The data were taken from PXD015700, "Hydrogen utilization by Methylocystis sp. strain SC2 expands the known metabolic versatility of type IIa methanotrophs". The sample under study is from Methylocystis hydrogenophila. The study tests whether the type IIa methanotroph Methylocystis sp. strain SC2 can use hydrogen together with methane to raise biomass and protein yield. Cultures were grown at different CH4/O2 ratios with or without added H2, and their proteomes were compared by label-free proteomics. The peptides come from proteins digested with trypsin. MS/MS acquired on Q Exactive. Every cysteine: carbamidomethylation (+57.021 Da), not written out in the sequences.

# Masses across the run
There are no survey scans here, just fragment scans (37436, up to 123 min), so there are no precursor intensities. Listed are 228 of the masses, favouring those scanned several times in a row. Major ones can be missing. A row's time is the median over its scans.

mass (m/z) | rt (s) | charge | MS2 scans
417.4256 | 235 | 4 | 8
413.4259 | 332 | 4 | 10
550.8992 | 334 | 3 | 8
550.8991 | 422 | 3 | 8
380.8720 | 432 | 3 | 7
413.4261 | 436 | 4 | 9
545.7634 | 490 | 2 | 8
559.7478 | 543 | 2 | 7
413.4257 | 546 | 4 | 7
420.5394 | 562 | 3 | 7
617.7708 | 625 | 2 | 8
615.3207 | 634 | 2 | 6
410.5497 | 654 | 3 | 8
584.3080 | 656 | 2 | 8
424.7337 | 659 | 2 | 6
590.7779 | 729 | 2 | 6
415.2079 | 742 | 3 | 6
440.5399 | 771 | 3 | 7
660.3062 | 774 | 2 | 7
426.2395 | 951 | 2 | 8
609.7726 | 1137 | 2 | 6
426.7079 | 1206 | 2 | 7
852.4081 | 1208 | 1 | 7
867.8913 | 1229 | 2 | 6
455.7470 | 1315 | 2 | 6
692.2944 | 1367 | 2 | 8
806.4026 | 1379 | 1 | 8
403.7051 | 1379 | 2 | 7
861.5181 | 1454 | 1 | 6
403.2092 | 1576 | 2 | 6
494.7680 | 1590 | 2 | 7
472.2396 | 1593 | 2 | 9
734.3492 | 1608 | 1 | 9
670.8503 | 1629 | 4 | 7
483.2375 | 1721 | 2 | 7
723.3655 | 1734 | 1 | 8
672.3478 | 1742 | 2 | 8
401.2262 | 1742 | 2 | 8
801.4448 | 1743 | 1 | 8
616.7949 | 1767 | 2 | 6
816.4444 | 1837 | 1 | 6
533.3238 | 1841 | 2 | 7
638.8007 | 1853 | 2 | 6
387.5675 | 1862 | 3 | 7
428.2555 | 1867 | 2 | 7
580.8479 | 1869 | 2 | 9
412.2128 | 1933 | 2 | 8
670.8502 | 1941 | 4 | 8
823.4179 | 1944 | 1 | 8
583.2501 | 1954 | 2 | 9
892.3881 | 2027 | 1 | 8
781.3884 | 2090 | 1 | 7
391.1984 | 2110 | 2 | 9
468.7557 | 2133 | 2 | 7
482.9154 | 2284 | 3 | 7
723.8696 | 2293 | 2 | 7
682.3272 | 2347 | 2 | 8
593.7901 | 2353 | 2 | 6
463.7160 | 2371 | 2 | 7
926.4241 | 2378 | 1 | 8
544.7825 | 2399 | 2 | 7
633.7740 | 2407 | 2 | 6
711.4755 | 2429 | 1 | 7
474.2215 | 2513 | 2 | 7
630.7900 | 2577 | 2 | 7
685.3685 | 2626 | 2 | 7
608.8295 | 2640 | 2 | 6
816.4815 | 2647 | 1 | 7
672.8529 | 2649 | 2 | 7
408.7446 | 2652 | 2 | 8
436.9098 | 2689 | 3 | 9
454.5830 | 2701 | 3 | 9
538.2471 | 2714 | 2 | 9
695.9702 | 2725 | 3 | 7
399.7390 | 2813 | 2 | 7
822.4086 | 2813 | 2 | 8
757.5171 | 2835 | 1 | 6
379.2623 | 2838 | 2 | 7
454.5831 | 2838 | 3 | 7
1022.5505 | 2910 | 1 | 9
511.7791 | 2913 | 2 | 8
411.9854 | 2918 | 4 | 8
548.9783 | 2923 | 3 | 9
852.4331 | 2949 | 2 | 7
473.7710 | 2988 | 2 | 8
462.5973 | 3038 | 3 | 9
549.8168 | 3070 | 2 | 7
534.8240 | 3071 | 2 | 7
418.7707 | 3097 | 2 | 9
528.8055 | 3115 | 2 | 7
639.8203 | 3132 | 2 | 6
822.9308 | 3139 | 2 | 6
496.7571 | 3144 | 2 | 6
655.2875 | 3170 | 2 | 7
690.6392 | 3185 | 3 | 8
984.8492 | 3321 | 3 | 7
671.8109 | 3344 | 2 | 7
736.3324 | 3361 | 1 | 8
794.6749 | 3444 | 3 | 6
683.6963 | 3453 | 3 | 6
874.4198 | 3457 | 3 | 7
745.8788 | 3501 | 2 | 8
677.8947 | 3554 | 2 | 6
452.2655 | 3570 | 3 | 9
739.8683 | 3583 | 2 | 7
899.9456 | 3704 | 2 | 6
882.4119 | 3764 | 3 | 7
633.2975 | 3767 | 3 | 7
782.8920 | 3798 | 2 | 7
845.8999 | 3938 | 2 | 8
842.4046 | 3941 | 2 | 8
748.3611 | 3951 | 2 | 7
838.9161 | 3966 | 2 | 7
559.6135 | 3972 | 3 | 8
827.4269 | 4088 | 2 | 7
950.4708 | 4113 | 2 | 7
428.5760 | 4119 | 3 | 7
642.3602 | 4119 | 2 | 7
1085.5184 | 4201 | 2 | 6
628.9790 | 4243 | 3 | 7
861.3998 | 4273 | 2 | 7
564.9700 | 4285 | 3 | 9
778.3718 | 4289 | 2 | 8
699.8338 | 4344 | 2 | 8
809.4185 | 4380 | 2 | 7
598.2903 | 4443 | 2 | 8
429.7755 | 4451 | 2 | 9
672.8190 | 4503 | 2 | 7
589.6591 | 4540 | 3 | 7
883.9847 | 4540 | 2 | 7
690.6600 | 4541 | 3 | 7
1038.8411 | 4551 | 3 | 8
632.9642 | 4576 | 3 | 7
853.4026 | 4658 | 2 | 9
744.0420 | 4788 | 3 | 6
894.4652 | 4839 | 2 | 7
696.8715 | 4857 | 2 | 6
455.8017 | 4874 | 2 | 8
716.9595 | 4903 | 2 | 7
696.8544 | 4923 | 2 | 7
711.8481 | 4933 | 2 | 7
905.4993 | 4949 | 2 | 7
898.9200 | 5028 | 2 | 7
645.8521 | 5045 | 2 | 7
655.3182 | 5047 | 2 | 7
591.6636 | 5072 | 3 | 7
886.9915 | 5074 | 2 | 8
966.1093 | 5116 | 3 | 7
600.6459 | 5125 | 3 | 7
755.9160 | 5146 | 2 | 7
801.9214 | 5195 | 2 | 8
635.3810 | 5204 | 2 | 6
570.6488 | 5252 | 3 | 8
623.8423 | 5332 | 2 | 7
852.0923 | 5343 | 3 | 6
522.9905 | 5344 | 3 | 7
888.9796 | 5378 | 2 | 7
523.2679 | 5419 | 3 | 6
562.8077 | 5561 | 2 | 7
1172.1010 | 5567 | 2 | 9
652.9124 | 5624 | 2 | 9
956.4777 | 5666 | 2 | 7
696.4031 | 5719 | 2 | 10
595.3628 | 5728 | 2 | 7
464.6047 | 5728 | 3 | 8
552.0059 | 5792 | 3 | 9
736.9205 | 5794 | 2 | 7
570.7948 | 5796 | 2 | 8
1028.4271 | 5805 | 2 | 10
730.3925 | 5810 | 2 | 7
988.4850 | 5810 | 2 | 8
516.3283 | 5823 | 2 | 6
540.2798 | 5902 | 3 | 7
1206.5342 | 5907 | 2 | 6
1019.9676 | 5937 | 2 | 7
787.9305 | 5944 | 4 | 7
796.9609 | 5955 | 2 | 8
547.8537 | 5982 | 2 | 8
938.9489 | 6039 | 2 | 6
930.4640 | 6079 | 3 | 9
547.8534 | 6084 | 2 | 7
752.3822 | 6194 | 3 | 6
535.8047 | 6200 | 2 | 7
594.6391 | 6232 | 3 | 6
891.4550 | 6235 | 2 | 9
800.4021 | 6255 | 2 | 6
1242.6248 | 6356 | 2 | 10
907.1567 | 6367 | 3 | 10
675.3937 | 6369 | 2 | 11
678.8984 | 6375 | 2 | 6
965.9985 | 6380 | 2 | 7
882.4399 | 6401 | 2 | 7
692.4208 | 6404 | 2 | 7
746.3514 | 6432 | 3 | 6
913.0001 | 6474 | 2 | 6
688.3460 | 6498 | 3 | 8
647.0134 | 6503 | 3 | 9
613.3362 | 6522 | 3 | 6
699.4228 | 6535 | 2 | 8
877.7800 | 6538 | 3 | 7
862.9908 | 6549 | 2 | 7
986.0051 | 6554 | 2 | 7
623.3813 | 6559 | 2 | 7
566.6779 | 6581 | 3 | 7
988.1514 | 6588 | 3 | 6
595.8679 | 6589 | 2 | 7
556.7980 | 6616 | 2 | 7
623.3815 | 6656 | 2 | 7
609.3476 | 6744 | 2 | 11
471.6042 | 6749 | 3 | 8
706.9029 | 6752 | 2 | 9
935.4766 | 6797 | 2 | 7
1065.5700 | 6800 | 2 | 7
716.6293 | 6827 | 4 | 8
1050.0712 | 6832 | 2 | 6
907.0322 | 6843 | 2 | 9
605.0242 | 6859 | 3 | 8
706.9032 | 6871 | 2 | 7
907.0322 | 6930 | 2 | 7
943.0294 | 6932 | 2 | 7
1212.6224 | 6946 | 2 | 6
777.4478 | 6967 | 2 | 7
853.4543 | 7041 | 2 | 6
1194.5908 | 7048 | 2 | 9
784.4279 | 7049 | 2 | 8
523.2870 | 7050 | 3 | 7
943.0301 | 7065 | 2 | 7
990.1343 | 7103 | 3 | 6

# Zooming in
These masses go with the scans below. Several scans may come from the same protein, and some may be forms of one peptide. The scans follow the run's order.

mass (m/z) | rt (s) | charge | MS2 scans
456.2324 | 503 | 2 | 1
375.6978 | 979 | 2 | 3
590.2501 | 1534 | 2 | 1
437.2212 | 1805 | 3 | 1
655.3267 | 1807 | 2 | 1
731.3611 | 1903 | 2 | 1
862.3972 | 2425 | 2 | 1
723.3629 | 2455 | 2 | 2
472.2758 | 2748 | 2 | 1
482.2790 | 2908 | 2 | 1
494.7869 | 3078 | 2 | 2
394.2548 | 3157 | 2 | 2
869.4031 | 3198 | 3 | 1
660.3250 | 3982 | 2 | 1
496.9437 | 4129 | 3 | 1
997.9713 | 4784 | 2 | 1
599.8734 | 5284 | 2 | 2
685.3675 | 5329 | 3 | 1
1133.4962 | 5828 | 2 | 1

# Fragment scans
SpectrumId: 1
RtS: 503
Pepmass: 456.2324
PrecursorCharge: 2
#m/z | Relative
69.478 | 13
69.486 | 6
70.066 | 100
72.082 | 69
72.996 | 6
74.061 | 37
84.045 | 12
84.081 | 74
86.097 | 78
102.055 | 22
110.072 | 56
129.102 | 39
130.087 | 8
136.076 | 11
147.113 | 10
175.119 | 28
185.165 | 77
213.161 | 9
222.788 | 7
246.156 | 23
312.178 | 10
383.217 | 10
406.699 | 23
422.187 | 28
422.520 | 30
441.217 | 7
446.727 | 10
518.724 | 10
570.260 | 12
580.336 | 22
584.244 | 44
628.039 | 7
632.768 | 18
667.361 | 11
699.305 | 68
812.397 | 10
Top candidate: VIEEEHR
Est. probability: 99%
Peak identities:
mz,ion
175.119,y(1)
312.178,y(2)
441.217,y(3)
570.260,y(4)
699.305,y(5)
812.397,y(6)
406.699,y(6)^2
213.161,b(2)
185.165,a(2)
72.082,imm. V
84.045,imm. E-H2O
86.097,imm. L/I
102.055,imm. E
110.072,imm. H

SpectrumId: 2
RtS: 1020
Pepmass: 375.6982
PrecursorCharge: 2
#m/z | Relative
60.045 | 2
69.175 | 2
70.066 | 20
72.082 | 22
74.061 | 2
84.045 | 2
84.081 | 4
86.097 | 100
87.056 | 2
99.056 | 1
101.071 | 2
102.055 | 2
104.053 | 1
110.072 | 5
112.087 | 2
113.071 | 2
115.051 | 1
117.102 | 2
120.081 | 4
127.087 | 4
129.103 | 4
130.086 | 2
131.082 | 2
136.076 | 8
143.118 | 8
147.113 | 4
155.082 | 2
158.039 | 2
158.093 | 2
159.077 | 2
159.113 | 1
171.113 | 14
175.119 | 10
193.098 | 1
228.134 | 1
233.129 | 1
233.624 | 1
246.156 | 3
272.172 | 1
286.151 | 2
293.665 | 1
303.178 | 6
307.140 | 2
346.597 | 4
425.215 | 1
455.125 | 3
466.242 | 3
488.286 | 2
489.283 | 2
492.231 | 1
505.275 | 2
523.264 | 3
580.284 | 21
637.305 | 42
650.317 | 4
Top candidate: LGGGYGAR
Est. probability: 99%
Peak identities:
mz,ion
175.119,y(1)
246.156,y(2)
303.178,y(3)
466.242,y(4)
233.624,y(4)^2
523.264,y(5)
580.284,y(6)
637.305,y(7)
171.113,b(2)
228.134,b(3)
158.093,y(1)-NH3
286.151,y(3)-NH3
143.118,a(2)
87.056,internal-GG-CO
115.051,internal-GG
86.097,imm. L/I
112.087,imm. R-NH3
136.076,imm. Y

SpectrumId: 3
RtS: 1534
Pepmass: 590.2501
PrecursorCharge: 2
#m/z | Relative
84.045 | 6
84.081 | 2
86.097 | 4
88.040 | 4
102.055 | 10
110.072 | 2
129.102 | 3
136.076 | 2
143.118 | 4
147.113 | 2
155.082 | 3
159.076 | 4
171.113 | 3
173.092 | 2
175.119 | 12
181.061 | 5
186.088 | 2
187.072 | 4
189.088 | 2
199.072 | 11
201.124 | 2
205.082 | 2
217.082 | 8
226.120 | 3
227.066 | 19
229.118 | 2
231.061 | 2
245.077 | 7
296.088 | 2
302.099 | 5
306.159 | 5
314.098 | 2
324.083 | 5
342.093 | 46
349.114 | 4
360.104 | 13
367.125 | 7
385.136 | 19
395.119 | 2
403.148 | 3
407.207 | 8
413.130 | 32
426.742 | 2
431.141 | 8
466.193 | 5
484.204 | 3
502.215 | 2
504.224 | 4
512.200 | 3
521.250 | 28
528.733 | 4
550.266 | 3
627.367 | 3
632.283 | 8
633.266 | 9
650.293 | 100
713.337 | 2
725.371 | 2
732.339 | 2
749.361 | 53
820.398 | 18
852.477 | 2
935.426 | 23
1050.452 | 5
Top candidate: EDDAVENTMR
Est. probability: 99%
Peak identities:
mz,ion
175.119,y(1)
306.159,y(2)
407.207,y(3)
521.250,y(4)
650.293,y(5)
749.361,y(6)
820.398,y(7)
935.426,y(8)
1050.452,y(9)
245.077,b(2)
360.104,b(3)
431.141,b(4)
504.224,y(4)-NH3
632.283,y(5)-H2O
633.266,y(5)-NH3
732.339,y(6)-NH3
227.066,b(2)-H2O
342.093,b(3)-H2O
413.130,b(4)-H2O
512.200,b(5)-H2O
102.055,a(1)
217.082,a(2)
403.148,a(4)
143.118,internal-AV-CO
159.076,internal-DA-CO
171.113,internal-AV
187.072,internal-DA
201.124,internal-VE-CO
229.118,internal-VE
231.061,internal-DD
302.099,internal-DDA
84.045,imm. E-H2O
88.040,imm. D

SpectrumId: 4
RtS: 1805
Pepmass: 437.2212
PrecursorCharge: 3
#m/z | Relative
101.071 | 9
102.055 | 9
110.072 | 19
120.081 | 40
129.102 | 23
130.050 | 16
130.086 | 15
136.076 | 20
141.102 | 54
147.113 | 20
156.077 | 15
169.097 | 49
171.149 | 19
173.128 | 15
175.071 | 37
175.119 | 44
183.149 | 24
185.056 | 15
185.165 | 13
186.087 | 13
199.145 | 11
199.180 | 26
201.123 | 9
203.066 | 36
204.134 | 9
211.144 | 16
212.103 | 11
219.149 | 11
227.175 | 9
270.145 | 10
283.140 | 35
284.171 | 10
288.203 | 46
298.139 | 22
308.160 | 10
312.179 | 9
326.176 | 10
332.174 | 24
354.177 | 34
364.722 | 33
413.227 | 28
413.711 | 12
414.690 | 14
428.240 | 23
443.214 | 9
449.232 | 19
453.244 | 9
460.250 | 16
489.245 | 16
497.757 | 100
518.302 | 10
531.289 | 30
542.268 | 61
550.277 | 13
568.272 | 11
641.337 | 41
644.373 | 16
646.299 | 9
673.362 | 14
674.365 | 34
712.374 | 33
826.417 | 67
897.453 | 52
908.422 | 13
Top candidate: DSLPANAVETHR
Est. probability: 99%
Peak identities:
mz,ion
175.119,y(1)
312.179,y(2)
413.227,y(3)
542.268,y(4)
641.337,y(5)
712.374,y(6)
826.417,y(7)
413.711,y(7)^2
897.453,y(8)
449.232,y(8)^2
497.757,y(9)^2
332.174,y(9)^3
203.066,b(2)
568.272,b(11)^2
489.245,y(9)-NH3^2
185.056,b(2)-H2O
298.139,b(3)-H2O
175.071,a(2)
141.102,internal-PA-CO
169.097,internal-PA
173.128,internal-SL-CO
183.149,internal-LP-CO
186.087,internal-AN
201.123,internal-SL
211.144,internal-LP
283.140,internal-PAN
354.177,internal-PANA
453.244,internal-PANAV
102.055,imm. E
110.072,imm. H

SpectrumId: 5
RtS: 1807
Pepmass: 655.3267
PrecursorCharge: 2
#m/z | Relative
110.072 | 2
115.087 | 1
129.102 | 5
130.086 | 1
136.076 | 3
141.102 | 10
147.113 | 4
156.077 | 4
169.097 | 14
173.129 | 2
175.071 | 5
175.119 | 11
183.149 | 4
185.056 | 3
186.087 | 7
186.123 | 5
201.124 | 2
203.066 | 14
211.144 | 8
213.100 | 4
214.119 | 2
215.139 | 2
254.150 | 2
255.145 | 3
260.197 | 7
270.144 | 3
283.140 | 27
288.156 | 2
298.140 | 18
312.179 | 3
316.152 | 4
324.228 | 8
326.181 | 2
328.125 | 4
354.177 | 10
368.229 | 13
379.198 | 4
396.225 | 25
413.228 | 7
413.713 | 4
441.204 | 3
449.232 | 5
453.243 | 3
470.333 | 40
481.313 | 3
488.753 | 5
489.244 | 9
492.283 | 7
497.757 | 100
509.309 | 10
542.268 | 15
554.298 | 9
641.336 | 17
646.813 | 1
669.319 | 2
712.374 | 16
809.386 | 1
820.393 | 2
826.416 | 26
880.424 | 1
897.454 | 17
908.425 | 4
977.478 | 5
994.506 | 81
Same neutral mass as scan 4, in a different charge state and at about the same time. Recurring here: scan 4's y(4), y(5), y(6), y(7), y(7)^2, y(8), y(8)^2 and y(9)^2.
Top candidate: DSLPANAVETHR
Est. probability: 99%
Peak identities:
mz,ion
175.119,y(1)
312.179,y(2)
413.228,y(3)
542.268,y(4)
641.336,y(5)
712.374,y(6)
826.416,y(7)
413.713,y(7)^2
897.454,y(8)
449.232,y(8)^2
994.506,y(9)
497.757,y(9)^2
554.298,y(10)^2
203.066,b(2)
316.152,b(3)
669.319,b(7)
809.386,y(7)-NH3
880.424,y(8)-NH3
977.478,y(9)-NH3
488.753,y(9)-H2O^2
489.244,y(9)-NH3^2
185.056,b(2)-H2O
298.140,b(3)-H2O
175.071,a(2)
288.156,a(3)
646.813,precursor-NH3^2
141.102,internal-PA-CO
169.097,internal-PA
173.129,internal-SL-CO
183.149,internal-LP-CO
186.087,internal-AN
201.124,internal-SL
211.144,internal-LP
283.140,internal-PAN
354.177,internal-PANA
396.225,internal-LPAN
453.243,internal-PANAV
110.072,imm. H

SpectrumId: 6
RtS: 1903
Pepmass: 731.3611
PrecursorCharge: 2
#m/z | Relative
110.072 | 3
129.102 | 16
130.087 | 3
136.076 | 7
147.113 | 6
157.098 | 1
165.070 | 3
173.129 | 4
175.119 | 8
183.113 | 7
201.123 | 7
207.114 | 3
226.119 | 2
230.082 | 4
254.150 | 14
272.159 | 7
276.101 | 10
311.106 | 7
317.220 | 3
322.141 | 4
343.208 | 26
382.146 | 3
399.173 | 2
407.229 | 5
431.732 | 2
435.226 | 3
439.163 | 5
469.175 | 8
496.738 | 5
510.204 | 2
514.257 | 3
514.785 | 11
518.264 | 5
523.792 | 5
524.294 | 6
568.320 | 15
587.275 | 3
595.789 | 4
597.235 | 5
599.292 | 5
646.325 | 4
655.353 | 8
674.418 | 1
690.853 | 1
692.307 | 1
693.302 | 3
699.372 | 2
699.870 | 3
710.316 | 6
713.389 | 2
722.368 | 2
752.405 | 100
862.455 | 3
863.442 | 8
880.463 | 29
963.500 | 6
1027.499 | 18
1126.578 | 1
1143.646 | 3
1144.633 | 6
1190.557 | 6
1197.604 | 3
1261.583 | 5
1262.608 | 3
Top candidate: ISAYM(ox)QPSPQPAR
Est. probability: 99%
Peak identities:
mz,ion
175.119,y(1)
343.208,y(3)
568.320,y(5)
655.353,y(6)
752.405,y(7)
880.463,y(8)
1027.499,y(9)
514.257,y(9)^2
1190.557,y(10)
595.789,y(10)^2
201.123,b(2)
272.159,b(3)
435.226,b(4)
710.316,b(6)
862.455,y(8)-H2O
863.442,y(8)-NH3
431.732,y(8)-H2O^2
963.500,y(9)-CH4SO
587.275,y(10)-NH3^2
1197.604,y(11)-CH4SO
183.113,b(2)-H2O
254.150,b(3)-H2O
518.264,b(5)-CH4SO
692.307,b(6)-H2O
173.129,a(2)
407.229,a(4)
226.119,internal-QP
276.101,internal-M(ox)Q
311.106,internal-YM(ox)
322.141,internal-SAY
382.146,internal-AYM(ox)
439.163,internal-YM(ox)Q
469.175,internal-SAYM(ox)
510.204,internal-AYM(ox)Q
136.076,imm. Y

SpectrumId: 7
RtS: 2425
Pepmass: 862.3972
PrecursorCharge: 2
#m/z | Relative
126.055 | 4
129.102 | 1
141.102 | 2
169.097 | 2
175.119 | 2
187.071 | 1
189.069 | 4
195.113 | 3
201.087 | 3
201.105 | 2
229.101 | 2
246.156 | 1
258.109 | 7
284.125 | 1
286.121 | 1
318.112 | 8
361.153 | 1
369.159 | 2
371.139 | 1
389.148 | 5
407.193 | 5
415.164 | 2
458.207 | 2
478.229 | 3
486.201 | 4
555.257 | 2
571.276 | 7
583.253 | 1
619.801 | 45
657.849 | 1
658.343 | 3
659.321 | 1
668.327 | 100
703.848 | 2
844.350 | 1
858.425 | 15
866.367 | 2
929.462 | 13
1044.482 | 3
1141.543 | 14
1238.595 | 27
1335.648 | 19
Top candidate: MGEAPPPDAPGCAGAVAR
Est. probability: 99%
Peak identities:
mz,ion
175.119,y(1)
246.156,y(2)
858.425,y(9)
929.462,y(10)
1044.482,y(11)
1141.543,y(12)
571.276,y(12)^2
1238.595,y(13)
619.801,y(13)^2
1335.648,y(14)
668.327,y(14)^2
703.848,y(15)^2
189.069,b(2)
318.112,b(3)
389.148,b(4)
486.201,b(5)
583.253,b(6)
866.367,b(9)
659.321,y(14)-H2O^2
371.139,b(4)-H2O
361.153,a(4)
458.207,a(5)
555.257,a(6)
141.102,internal-AP-CO
169.097,internal-AP
187.071,internal-GE
195.113,internal-PP
201.087,internal-EA
258.109,internal-GEA
284.125,internal-PDA
407.193,internal-PPPD
478.229,internal-PPPDA

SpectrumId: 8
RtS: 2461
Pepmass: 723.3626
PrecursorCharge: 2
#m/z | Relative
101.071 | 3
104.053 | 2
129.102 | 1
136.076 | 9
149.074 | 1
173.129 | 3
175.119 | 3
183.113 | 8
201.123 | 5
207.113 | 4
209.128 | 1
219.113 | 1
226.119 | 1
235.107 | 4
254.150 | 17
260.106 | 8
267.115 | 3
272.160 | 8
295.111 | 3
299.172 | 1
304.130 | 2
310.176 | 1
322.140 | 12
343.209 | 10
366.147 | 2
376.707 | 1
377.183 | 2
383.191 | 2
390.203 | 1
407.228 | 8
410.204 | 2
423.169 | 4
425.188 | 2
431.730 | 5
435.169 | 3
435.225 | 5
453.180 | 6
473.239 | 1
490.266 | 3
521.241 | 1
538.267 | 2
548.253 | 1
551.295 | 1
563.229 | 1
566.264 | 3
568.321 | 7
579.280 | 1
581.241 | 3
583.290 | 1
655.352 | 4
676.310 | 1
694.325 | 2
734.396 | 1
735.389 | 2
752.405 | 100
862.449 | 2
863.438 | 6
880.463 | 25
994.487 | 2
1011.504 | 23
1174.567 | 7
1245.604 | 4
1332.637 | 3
Against scan 6, this peptide measures about 16.00 Da lighter. Recurring here: that scan's b(3), b(4), y(1), y(3), y(5), y(6), y(7) and y(8). Moved by the same mass: that scan's b(6) to 694.325, y(9) to 1011.504, y(10) to 1174.567.
Top candidate: ISAYMQPSPQPAR
Est. probability: 99%
Peak identities:
mz,ion
175.119,y(1)
343.209,y(3)
568.321,y(5)
655.352,y(6)
752.405,y(7)
376.707,y(7)^2
880.463,y(8)
1011.504,y(9)
1174.567,y(10)
1245.604,y(11)
1332.637,y(12)
201.123,b(2)
272.160,b(3)
435.225,b(4)
566.264,b(5)
694.325,b(6)
551.295,y(5)-NH3
734.396,y(7)-H2O
862.449,y(8)-H2O
863.438,y(8)-NH3
431.730,y(8)-H2O^2
994.487,y(9)-NH3
579.280,y(10)-NH3^2
183.113,b(2)-H2O
254.150,b(3)-H2O
548.253,b(5)-H2O
676.310,b(6)-H2O
173.129,a(2)
407.228,a(4)
538.267,a(5)
207.113,internal-AY-CO
226.119,internal-QP
235.107,internal-AY
260.106,internal-MQ
267.115,internal-YM-CO
295.111,internal-YM
304.130,internal-SAY-H2O
322.140,internal-SAY
366.147,internal-AYM
410.204,internal-QPSP
423.169,internal-YMQ
453.180,internal-SAYM
101.071,imm. Q
104.053,imm. M
136.076,imm. Y

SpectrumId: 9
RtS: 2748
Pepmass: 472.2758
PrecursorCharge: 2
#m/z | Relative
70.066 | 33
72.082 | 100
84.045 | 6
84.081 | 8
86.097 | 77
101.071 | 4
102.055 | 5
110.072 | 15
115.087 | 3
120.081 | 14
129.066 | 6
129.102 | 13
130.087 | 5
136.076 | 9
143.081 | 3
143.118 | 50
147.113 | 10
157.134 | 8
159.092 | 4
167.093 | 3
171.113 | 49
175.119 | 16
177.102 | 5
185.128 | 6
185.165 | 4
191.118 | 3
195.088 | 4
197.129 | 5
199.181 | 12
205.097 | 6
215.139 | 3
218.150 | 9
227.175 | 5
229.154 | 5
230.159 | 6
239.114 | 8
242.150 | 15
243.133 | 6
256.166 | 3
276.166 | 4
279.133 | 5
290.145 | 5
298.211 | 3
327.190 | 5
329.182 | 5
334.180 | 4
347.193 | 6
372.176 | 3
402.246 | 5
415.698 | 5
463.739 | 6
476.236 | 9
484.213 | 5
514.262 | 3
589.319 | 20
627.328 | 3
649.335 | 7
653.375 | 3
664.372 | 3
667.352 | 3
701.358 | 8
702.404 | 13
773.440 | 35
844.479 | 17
Top candidate: VAALLEEAK
Est. probability: 99%
Peak identities:
mz,ion
147.113,y(1)
218.150,y(2)
347.193,y(3)
476.236,y(4)
589.319,y(5)
702.404,y(6)
773.440,y(7)
844.479,y(8)
171.113,b(2)
242.150,b(3)
129.102,y(1)-H2O
130.087,y(1)-NH3
329.182,y(3)-H2O
143.118,a(2)
115.087,internal-AA-CO
143.081,internal-AA
157.134,internal-AL-CO
185.128,internal-AL
199.181,internal-LL-CO
215.139,internal-LE-CO
227.175,internal-LL
243.133,internal-LE
256.166,internal-AAL
298.211,internal-ALL
372.176,internal-LEE
72.082,imm. V
84.045,imm. E-H2O
84.081,imm. K-NH3
86.097,imm. L/I
102.055,imm. E

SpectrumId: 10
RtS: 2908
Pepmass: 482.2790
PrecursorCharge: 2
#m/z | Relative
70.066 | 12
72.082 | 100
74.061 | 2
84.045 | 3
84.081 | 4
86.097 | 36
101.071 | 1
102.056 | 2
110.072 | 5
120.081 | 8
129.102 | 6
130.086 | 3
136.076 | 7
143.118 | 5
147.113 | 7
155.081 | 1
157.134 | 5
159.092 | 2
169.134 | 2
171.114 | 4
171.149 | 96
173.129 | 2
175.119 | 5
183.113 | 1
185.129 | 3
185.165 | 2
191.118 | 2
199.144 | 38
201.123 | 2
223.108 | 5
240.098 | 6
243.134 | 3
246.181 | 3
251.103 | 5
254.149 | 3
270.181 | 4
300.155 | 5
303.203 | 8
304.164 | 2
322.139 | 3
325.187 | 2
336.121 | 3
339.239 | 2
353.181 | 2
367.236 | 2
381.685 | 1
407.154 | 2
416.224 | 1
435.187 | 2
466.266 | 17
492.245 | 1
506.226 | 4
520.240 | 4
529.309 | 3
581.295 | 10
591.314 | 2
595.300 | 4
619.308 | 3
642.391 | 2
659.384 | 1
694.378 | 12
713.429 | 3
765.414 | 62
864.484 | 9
Top candidate: VVAIDYGVK
Est. probability: 99%
Peak identities:
mz,ion
147.113,y(1)
246.181,y(2)
303.203,y(3)
466.266,y(4)
581.295,y(5)
694.378,y(6)
765.414,y(7)
864.484,y(8)
199.144,b(2)
270.181,b(3)
129.102,y(1)-H2O
130.086,y(1)-NH3
171.149,a(2)
143.118,internal-VA-CO
157.134,internal-AI-CO
171.114,internal-VA
185.129,internal-AI
300.155,internal-AID
336.121,internal-DYG
435.187,internal-DYGV
72.082,imm. V
84.081,imm. K-NH3
86.097,imm. L/I
136.076,imm. Y

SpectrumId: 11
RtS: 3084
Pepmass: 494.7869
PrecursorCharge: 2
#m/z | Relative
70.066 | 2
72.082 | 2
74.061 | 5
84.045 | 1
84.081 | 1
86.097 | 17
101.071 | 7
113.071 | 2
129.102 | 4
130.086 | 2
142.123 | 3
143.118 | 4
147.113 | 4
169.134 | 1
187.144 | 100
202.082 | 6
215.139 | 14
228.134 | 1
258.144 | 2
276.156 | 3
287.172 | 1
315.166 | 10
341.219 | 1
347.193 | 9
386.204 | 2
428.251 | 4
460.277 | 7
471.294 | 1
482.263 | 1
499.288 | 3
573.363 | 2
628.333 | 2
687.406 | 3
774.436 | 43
Top candidate: TISNILAEK
Est. probability: 99%
Peak identities:
mz,ion
147.113,y(1)
276.156,y(2)
347.193,y(3)
460.277,y(4)
573.363,y(5)
687.406,y(6)
774.436,y(7)
215.139,b(2)
129.102,y(1)-H2O
130.086,y(1)-NH3
258.144,y(2)-H2O
74.061,a(1)
187.144,a(2)
202.082,internal-SN
228.134,internal-NI
315.166,internal-ISN
341.219,internal-NIL
428.251,internal-ISNI
84.045,imm. E-H2O
84.081,imm. K-NH3
86.097,imm. L/I

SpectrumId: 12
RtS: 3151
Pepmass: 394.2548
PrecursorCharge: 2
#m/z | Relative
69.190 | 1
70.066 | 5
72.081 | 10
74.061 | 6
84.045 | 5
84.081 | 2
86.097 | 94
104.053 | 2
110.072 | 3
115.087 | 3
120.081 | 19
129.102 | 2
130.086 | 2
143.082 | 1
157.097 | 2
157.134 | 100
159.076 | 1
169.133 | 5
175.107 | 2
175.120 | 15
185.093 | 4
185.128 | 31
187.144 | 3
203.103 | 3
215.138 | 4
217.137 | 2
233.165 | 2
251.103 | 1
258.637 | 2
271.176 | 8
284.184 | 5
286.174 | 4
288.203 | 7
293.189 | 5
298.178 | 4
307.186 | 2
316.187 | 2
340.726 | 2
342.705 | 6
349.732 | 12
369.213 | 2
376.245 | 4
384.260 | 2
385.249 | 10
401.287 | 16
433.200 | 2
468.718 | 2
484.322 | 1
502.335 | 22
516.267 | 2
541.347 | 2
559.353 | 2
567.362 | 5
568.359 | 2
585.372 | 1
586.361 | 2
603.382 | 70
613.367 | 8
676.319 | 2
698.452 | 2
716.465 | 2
Top candidate: ALTTLIR
Est. probability: 99%
Peak identities:
mz,ion
175.120,y(1)
288.203,y(2)
401.287,y(3)
502.335,y(4)
603.382,y(5)
716.465,y(6)
185.128,b(2)
286.174,b(3)
271.176,y(2)-NH3
384.260,y(3)-NH3
484.322,y(4)-H2O
585.372,y(5)-H2O
586.361,y(5)-NH3
293.189,y(5)-H2O^2
698.452,y(6)-H2O
349.732,y(6)-H2O^2
369.213,b(4)-H2O
157.134,a(2)
385.249,precursor-H2O^2
175.107,internal-TT-CO
185.093,internal-TT-H2O
187.144,internal-LT-CO
203.103,internal-TT
215.138,internal-LT
298.178,internal-LTT-H2O
316.187,internal-LTT
74.061,imm. T
86.097,imm. L/I

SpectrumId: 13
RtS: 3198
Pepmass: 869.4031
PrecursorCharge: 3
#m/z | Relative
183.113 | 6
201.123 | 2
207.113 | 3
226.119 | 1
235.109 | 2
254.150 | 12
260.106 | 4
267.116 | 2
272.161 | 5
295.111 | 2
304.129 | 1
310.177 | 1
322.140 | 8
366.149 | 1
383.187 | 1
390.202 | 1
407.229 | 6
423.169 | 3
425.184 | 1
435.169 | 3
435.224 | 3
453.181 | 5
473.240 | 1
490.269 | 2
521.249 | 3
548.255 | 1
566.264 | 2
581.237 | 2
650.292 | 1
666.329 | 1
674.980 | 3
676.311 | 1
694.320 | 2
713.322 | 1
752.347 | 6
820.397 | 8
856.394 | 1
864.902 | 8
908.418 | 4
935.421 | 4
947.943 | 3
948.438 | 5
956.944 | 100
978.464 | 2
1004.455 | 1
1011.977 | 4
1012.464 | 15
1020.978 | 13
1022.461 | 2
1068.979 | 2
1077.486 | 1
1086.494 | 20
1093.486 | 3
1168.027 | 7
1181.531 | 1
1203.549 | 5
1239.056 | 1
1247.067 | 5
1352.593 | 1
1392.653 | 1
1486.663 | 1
Against scan 8, the neutral mass is about 1160.48 Da heavier. The peaks in common include scan 8's b(2), b(3), b(4), b(5) and b(6). Shifted by that mass, divided by the ion's charge: scan 8's y(7)^2 to 956.944 (y(17)^2 here).
Top candidate: ISAYMQPSPQPAREDDAVENTMR
Est. probability: 99%
Peak identities:
mz,ion
521.249,y(4)
650.292,y(5)
820.397,y(7)
935.421,y(8)
752.347,y(13)^2
864.902,y(15)^2
908.418,y(16)^2
956.944,y(17)^2
1020.978,y(18)^2
1086.494,y(19)^2
1168.027,y(20)^2
1203.549,y(21)^2
1247.067,y(22)^2
201.123,b(2)
272.161,b(3)
435.224,b(4)
566.264,b(5)
694.320,b(6)
1486.663,y(13)-NH3
856.394,y(15)-NH3^2
947.943,y(17)-H2O^2
948.438,y(17)-NH3^2
1011.977,y(18)-H2O^2
1012.464,y(18)-NH3^2
1077.486,y(19)-H2O^2
183.113,b(2)-H2O
254.150,b(3)-H2O
548.255,b(5)-H2O
676.311,b(6)-H2O
407.229,a(4)
666.329,a(6)
207.113,internal-AY-CO
226.119,internal-QP
235.109,internal-AY
260.106,internal-MQ
267.116,internal-YM-CO
295.111,internal-YM
304.129,internal-SAY-H2O
322.140,internal-SAY
366.149,internal-AYM
423.169,internal-YMQ
453.181,internal-SAYM

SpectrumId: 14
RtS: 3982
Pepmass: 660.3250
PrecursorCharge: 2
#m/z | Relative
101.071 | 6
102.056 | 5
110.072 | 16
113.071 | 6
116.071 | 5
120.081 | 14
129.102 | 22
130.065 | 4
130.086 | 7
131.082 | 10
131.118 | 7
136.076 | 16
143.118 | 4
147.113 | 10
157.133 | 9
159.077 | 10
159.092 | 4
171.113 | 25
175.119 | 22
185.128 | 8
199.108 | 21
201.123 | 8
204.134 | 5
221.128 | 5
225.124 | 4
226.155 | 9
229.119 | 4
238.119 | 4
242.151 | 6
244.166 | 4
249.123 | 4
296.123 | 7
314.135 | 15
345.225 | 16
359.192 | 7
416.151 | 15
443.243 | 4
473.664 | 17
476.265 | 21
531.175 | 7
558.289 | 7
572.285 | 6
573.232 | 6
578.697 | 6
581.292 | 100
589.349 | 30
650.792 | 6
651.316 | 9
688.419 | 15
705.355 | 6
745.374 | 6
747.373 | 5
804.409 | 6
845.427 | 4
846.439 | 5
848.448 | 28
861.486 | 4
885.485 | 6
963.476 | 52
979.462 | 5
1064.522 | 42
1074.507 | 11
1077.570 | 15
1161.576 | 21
Top candidate: GTPTDCVIMGLR
Est. probability: 99%
Peak identities:
mz,ion
175.119,y(1)
345.225,y(3)
476.265,y(4)
589.349,y(5)
688.419,y(6)
848.448,y(7)
963.476,y(8)
1064.522,y(9)
1161.576,y(10)
581.292,y(10)^2
159.077,b(2)
572.285,y(10)-H2O^2
238.119,b(3)-H2O
131.082,a(2)
651.316,precursor-H2O^2
143.118,internal-GL-CO
171.113,internal-GL
199.108,internal-TP
296.123,internal-PTD-H2O
314.135,internal-PTD
573.232,internal-PTDCV

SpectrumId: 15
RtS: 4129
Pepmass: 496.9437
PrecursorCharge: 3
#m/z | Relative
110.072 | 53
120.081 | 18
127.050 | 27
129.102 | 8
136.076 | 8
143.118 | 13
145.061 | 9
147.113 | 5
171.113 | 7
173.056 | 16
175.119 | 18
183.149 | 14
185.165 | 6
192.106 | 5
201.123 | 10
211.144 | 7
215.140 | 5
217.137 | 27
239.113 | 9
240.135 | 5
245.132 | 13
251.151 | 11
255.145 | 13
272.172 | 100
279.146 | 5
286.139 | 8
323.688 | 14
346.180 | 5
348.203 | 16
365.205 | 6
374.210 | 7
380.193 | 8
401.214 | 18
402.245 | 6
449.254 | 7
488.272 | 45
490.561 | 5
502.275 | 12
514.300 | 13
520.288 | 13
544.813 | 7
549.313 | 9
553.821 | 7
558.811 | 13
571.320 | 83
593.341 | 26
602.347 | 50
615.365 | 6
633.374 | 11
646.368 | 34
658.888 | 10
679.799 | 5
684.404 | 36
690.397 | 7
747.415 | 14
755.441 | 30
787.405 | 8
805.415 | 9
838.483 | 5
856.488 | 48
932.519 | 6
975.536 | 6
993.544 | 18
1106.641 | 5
Top candidate: GDLPLHTALGLEPR
Est. probability: 99%
Peak identities:
mz,ion
175.119,y(1)
272.172,y(2)
401.214,y(3)
514.300,y(4)
571.320,y(5)
684.404,y(6)
755.441,y(7)
856.488,y(8)
993.544,y(9)
1106.641,y(10)
553.821,y(10)^2
602.347,y(11)^2
658.888,y(12)^2
173.056,b(2)
286.139,b(3)
805.415,b(8)
488.272,b(10)^2
544.813,b(11)^2
255.145,y(2)-NH3
192.106,y(3)-H2O^2
838.483,y(8)-H2O
593.341,y(11)-H2O^2
787.405,b(8)-H2O
145.061,a(2)
143.118,internal-LG-CO
171.113,internal-LG
183.149,internal-LP-CO
211.144,internal-LP
239.113,internal-HT
251.151,internal-LH
348.203,internal-PLH
449.254,internal-PLHT
520.288,internal-PLHTA
633.374,internal-PLHTAL
110.072,imm. H
Another precursor seems to contribute: MLTPFGVAR (2+, m/z 496.27): b(2) 245.132, b(3) 346.180, y(4) 402.245, y(5) 549.313, y(6) 646.368, y(7) 747.415

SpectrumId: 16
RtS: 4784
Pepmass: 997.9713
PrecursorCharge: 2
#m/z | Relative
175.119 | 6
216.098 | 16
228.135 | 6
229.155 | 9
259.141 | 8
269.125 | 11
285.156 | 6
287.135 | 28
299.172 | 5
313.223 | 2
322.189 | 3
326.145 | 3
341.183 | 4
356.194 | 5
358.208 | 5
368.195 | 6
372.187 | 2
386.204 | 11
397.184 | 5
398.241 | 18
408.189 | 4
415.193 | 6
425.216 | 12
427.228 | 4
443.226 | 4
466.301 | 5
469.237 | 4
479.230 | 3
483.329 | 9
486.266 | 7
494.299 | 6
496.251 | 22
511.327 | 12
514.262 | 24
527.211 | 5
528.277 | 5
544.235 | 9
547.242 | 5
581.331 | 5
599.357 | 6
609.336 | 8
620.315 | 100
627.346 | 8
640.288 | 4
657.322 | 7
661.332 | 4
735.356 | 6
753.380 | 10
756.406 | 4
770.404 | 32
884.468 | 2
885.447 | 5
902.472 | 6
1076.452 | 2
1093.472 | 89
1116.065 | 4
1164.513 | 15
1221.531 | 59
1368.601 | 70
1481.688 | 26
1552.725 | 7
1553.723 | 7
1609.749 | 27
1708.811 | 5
Top candidate: SAGAVGAIFGAPCTDPSNFR
Est. probability: 99%
Peak identities:
mz,ion
175.119,y(1)
322.189,y(2)
620.315,y(5)
1093.472,y(9)
1164.513,y(10)
1221.531,y(11)
1368.601,y(12)
1481.688,y(13)
1552.725,y(14)
1609.749,y(15)
1708.811,y(16)
216.098,b(3)
287.135,b(4)
386.204,b(5)
443.226,b(6)
514.262,b(7)
627.346,b(8)
902.472,b(11)
1076.452,y(9)-NH3
269.125,b(4)-H2O
368.195,b(5)-H2O
425.216,b(6)-H2O
496.251,b(7)-H2O
609.336,b(8)-H2O
756.406,b(9)-H2O
884.468,b(11)-H2O
259.141,a(4)
358.208,a(5)
486.266,a(7)
228.135,internal-GAV
285.156,internal-GAVG
299.172,internal-AGAV
1553.723,y(14) 13C

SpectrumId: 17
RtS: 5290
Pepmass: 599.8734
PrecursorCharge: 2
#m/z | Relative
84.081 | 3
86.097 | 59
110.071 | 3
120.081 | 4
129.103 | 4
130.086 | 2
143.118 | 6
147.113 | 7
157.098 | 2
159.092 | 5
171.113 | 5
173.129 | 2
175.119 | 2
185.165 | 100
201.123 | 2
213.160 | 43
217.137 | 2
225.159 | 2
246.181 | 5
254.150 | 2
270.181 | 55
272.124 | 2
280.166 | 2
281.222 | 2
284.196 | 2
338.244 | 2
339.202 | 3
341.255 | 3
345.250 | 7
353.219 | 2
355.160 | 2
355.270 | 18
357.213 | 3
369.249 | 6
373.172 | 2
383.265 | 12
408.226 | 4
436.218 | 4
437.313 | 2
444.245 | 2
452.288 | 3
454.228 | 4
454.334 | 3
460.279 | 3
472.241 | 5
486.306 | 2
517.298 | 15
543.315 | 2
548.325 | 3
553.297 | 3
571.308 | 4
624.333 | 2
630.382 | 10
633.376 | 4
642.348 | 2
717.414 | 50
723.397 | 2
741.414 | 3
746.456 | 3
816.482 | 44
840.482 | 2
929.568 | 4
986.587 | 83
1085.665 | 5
Top candidate: LVGLVSIGDVVK
Est. probability: 99%
Peak identities:
mz,ion
147.113,y(1)
246.181,y(2)
345.250,y(3)
460.279,y(4)
517.298,y(5)
630.382,y(6)
717.414,y(7)
816.482,y(8)
929.568,y(9)
986.587,y(10)
1085.665,y(11)
213.160,b(2)
270.181,b(3)
383.265,b(4)
129.103,y(1)-H2O
130.086,y(1)-NH3
185.165,a(2)
355.270,a(4)
143.118,internal-GL-CO
157.098,internal-VG
171.113,internal-GL
173.129,internal-SI-CO
201.123,internal-SI
272.124,internal-GDV
357.213,internal-GLVS
369.249,internal-VGLV
373.172,internal-SIGD
84.081,imm. K-NH3
86.097,imm. L/I

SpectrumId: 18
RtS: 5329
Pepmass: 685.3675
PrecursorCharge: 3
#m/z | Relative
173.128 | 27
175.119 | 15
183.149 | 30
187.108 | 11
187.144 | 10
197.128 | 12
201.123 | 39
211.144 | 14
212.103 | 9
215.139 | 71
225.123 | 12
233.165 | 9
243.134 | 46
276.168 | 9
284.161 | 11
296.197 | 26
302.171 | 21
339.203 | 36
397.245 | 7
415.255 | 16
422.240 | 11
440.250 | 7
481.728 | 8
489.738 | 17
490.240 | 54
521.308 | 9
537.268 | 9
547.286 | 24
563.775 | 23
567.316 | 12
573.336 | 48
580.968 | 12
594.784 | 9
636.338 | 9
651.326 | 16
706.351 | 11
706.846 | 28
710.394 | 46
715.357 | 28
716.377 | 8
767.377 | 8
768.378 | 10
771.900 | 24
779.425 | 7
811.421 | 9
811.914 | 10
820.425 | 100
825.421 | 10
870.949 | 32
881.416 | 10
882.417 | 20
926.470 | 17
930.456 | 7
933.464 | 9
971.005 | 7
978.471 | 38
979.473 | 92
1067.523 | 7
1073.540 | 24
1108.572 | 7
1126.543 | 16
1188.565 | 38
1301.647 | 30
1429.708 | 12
Top candidate: ISITPLQLDFTDHPTVTR
Est. probability: 99%
Peak identities:
mz,ion
175.119,y(1)
276.168,y(2)
573.336,y(5)
710.394,y(6)
825.421,y(7)
926.470,y(8)
1073.540,y(9)
537.268,y(9)^2
1188.565,y(10)
594.784,y(10)^2
1301.647,y(11)
651.326,y(11)^2
1429.708,y(12)
715.357,y(12)^2
771.900,y(13)^2
820.425,y(14)^2
870.949,y(15)^2
580.968,y(15)^3
971.005,y(17)^2
201.123,b(2)
415.255,b(4)
706.351,y(12)-H2O^2
706.846,y(12)-NH3^2
811.421,y(14)-H2O^2
811.914,y(14)-NH3^2
296.197,b(3)-H2O
397.245,b(4)-H2O
173.128,a(2)
183.149,internal-PL-CO
187.144,internal-IT-CO
197.128,internal-IT-H2O
211.144,internal-PL
215.139,internal-IT
284.161,internal-SIT-H2O
302.171,internal-SIT
339.203,internal-PLQ
440.250,internal-TPLQ
567.316,internal-PLQLD

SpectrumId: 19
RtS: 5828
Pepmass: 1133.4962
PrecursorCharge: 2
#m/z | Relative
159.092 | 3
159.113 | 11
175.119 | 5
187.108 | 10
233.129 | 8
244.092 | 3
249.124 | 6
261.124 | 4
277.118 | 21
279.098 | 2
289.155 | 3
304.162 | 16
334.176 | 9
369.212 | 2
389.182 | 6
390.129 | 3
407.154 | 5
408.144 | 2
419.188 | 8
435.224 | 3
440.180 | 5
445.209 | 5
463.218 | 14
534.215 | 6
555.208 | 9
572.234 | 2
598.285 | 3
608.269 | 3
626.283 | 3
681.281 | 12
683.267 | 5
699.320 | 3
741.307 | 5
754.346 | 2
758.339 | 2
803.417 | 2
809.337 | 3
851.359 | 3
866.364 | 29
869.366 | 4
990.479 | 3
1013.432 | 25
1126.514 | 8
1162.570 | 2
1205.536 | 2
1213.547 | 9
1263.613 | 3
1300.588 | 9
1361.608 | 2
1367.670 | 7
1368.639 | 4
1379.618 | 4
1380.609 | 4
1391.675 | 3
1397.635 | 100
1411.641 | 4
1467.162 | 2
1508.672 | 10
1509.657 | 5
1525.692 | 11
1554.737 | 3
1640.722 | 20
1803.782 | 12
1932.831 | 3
Top candidate: SVFEYDQPSSLFGQFDDER
Est. probability: 99%
Peak identities:
mz,ion
175.119,y(1)
304.162,y(2)
419.188,y(3)
534.215,y(4)
681.281,y(5)
809.337,y(6)
866.364,y(7)
1013.432,y(8)
1126.514,y(9)
1213.547,y(10)
1300.588,y(11)
1397.635,y(12)
699.320,y(12)^2
1525.692,y(13)
1640.722,y(14)
1803.782,y(15)
1932.831,y(16)
187.108,b(2)
334.176,b(3)
463.218,b(4)
626.283,b(5)
741.307,b(6)
869.366,b(7)
1379.618,y(12)-H2O
1380.609,y(12)-NH3
1508.672,y(13)-NH3
754.346,y(13)-H2O^2
445.209,b(4)-H2O
608.269,b(5)-H2O
851.359,b(7)-H2O
159.113,a(2)
435.224,a(4)
598.285,a(5)
244.092,internal-DQ
249.124,internal-FE-CO
277.118,internal-FE
279.098,internal-YD
407.154,internal-YDQ
440.180,internal-FEY
555.208,internal-FEYD

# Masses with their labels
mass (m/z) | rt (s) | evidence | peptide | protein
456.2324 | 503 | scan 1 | VIEEEHR | CBS domain-containing protein (A0ABX6EDL0)
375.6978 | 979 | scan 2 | LGGGYGAR | carA
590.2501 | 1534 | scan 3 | EDDAVENTMR | CBS domain-containing protein (A0ABX6EDL0)
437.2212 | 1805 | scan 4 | DSLPANAVETHR | carA
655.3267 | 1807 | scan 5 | DSLPANAVETHR | carA
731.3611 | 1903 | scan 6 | ISAYM(ox)QPSPQPAR | CBS domain-containing protein (A0ABX6EDL0)
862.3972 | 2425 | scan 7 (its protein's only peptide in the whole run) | MGEAPPPDAPGCAGAVAR | Lipoprotein (A0ABX6EHP7) (rests on one peptide)
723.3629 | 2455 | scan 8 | ISAYMQPSPQPAR | CBS domain-containing protein (A0ABX6EDL0)
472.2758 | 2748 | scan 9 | VAALLEEAK | TetR family transcriptional regulator (A0A3G8M9B0)
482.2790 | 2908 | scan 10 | VVAIDYGVK | carA
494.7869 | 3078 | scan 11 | TISNILAEK | CBS domain-containing protein (A0ABX6EDL0)
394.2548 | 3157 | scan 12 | ALTTLIR | carA
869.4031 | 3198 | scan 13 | ISAYMQPSPQPAREDDAVENTMR | CBS domain-containing protein (A0ABX6EDL0)
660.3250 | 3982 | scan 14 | GTPTDCVIMGLR | surE
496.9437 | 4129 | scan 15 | GDLPLHTALGLEPR | TetR family transcriptional regulator (A0A3G8M9B0)
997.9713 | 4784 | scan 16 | SAGAVGAIFGAPCTDPSNFR | carA
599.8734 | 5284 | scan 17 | LVGLVSIGDVVK | CBS domain-containing protein (A0ABX6EDL0)
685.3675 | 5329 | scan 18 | ISITPLQLDFTDHPTVTR | surE
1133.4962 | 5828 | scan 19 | SVFEYDQPSSLFGQFDDER | DUF302 domain-containing protein (A0ABX6ELC6)

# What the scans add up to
- Scans 1, 3, 6, 8, 11, 13 and 17: 6 peptides of CBS domain-containing protein (F7D13_02360, A0ABX6EDL0, Methylocystis rosea). These scans cover residues 2-10, 72-94, 112-123 and 128-134 of its 143 residues.
- Scans 2, 4, 5, 10, 12 and 16: 5 peptides of Carbamoyl phosphate synthase small chain (carA, A0ABX6ED84, Methylocystis rosea). These scans cover residues 89-108, 132-138, 194-201, 209-217 and 335-346 of its 396 residues.
- Scans 9 and 15: 2 peptides of TetR family transcriptional regulator (EHO51_11850, A0A3G8M9B0, Methylocystis rosea). These scans cover residues 147-155 and 178-191 of its 230 residues.
- Scans 14 and 18: 2 peptides of 5'-nucleotidase SurE (surE, A0A3G8M6Y2, Methylocystis rosea). These scans cover residues 66-77 and 231-248 of its 257 residues.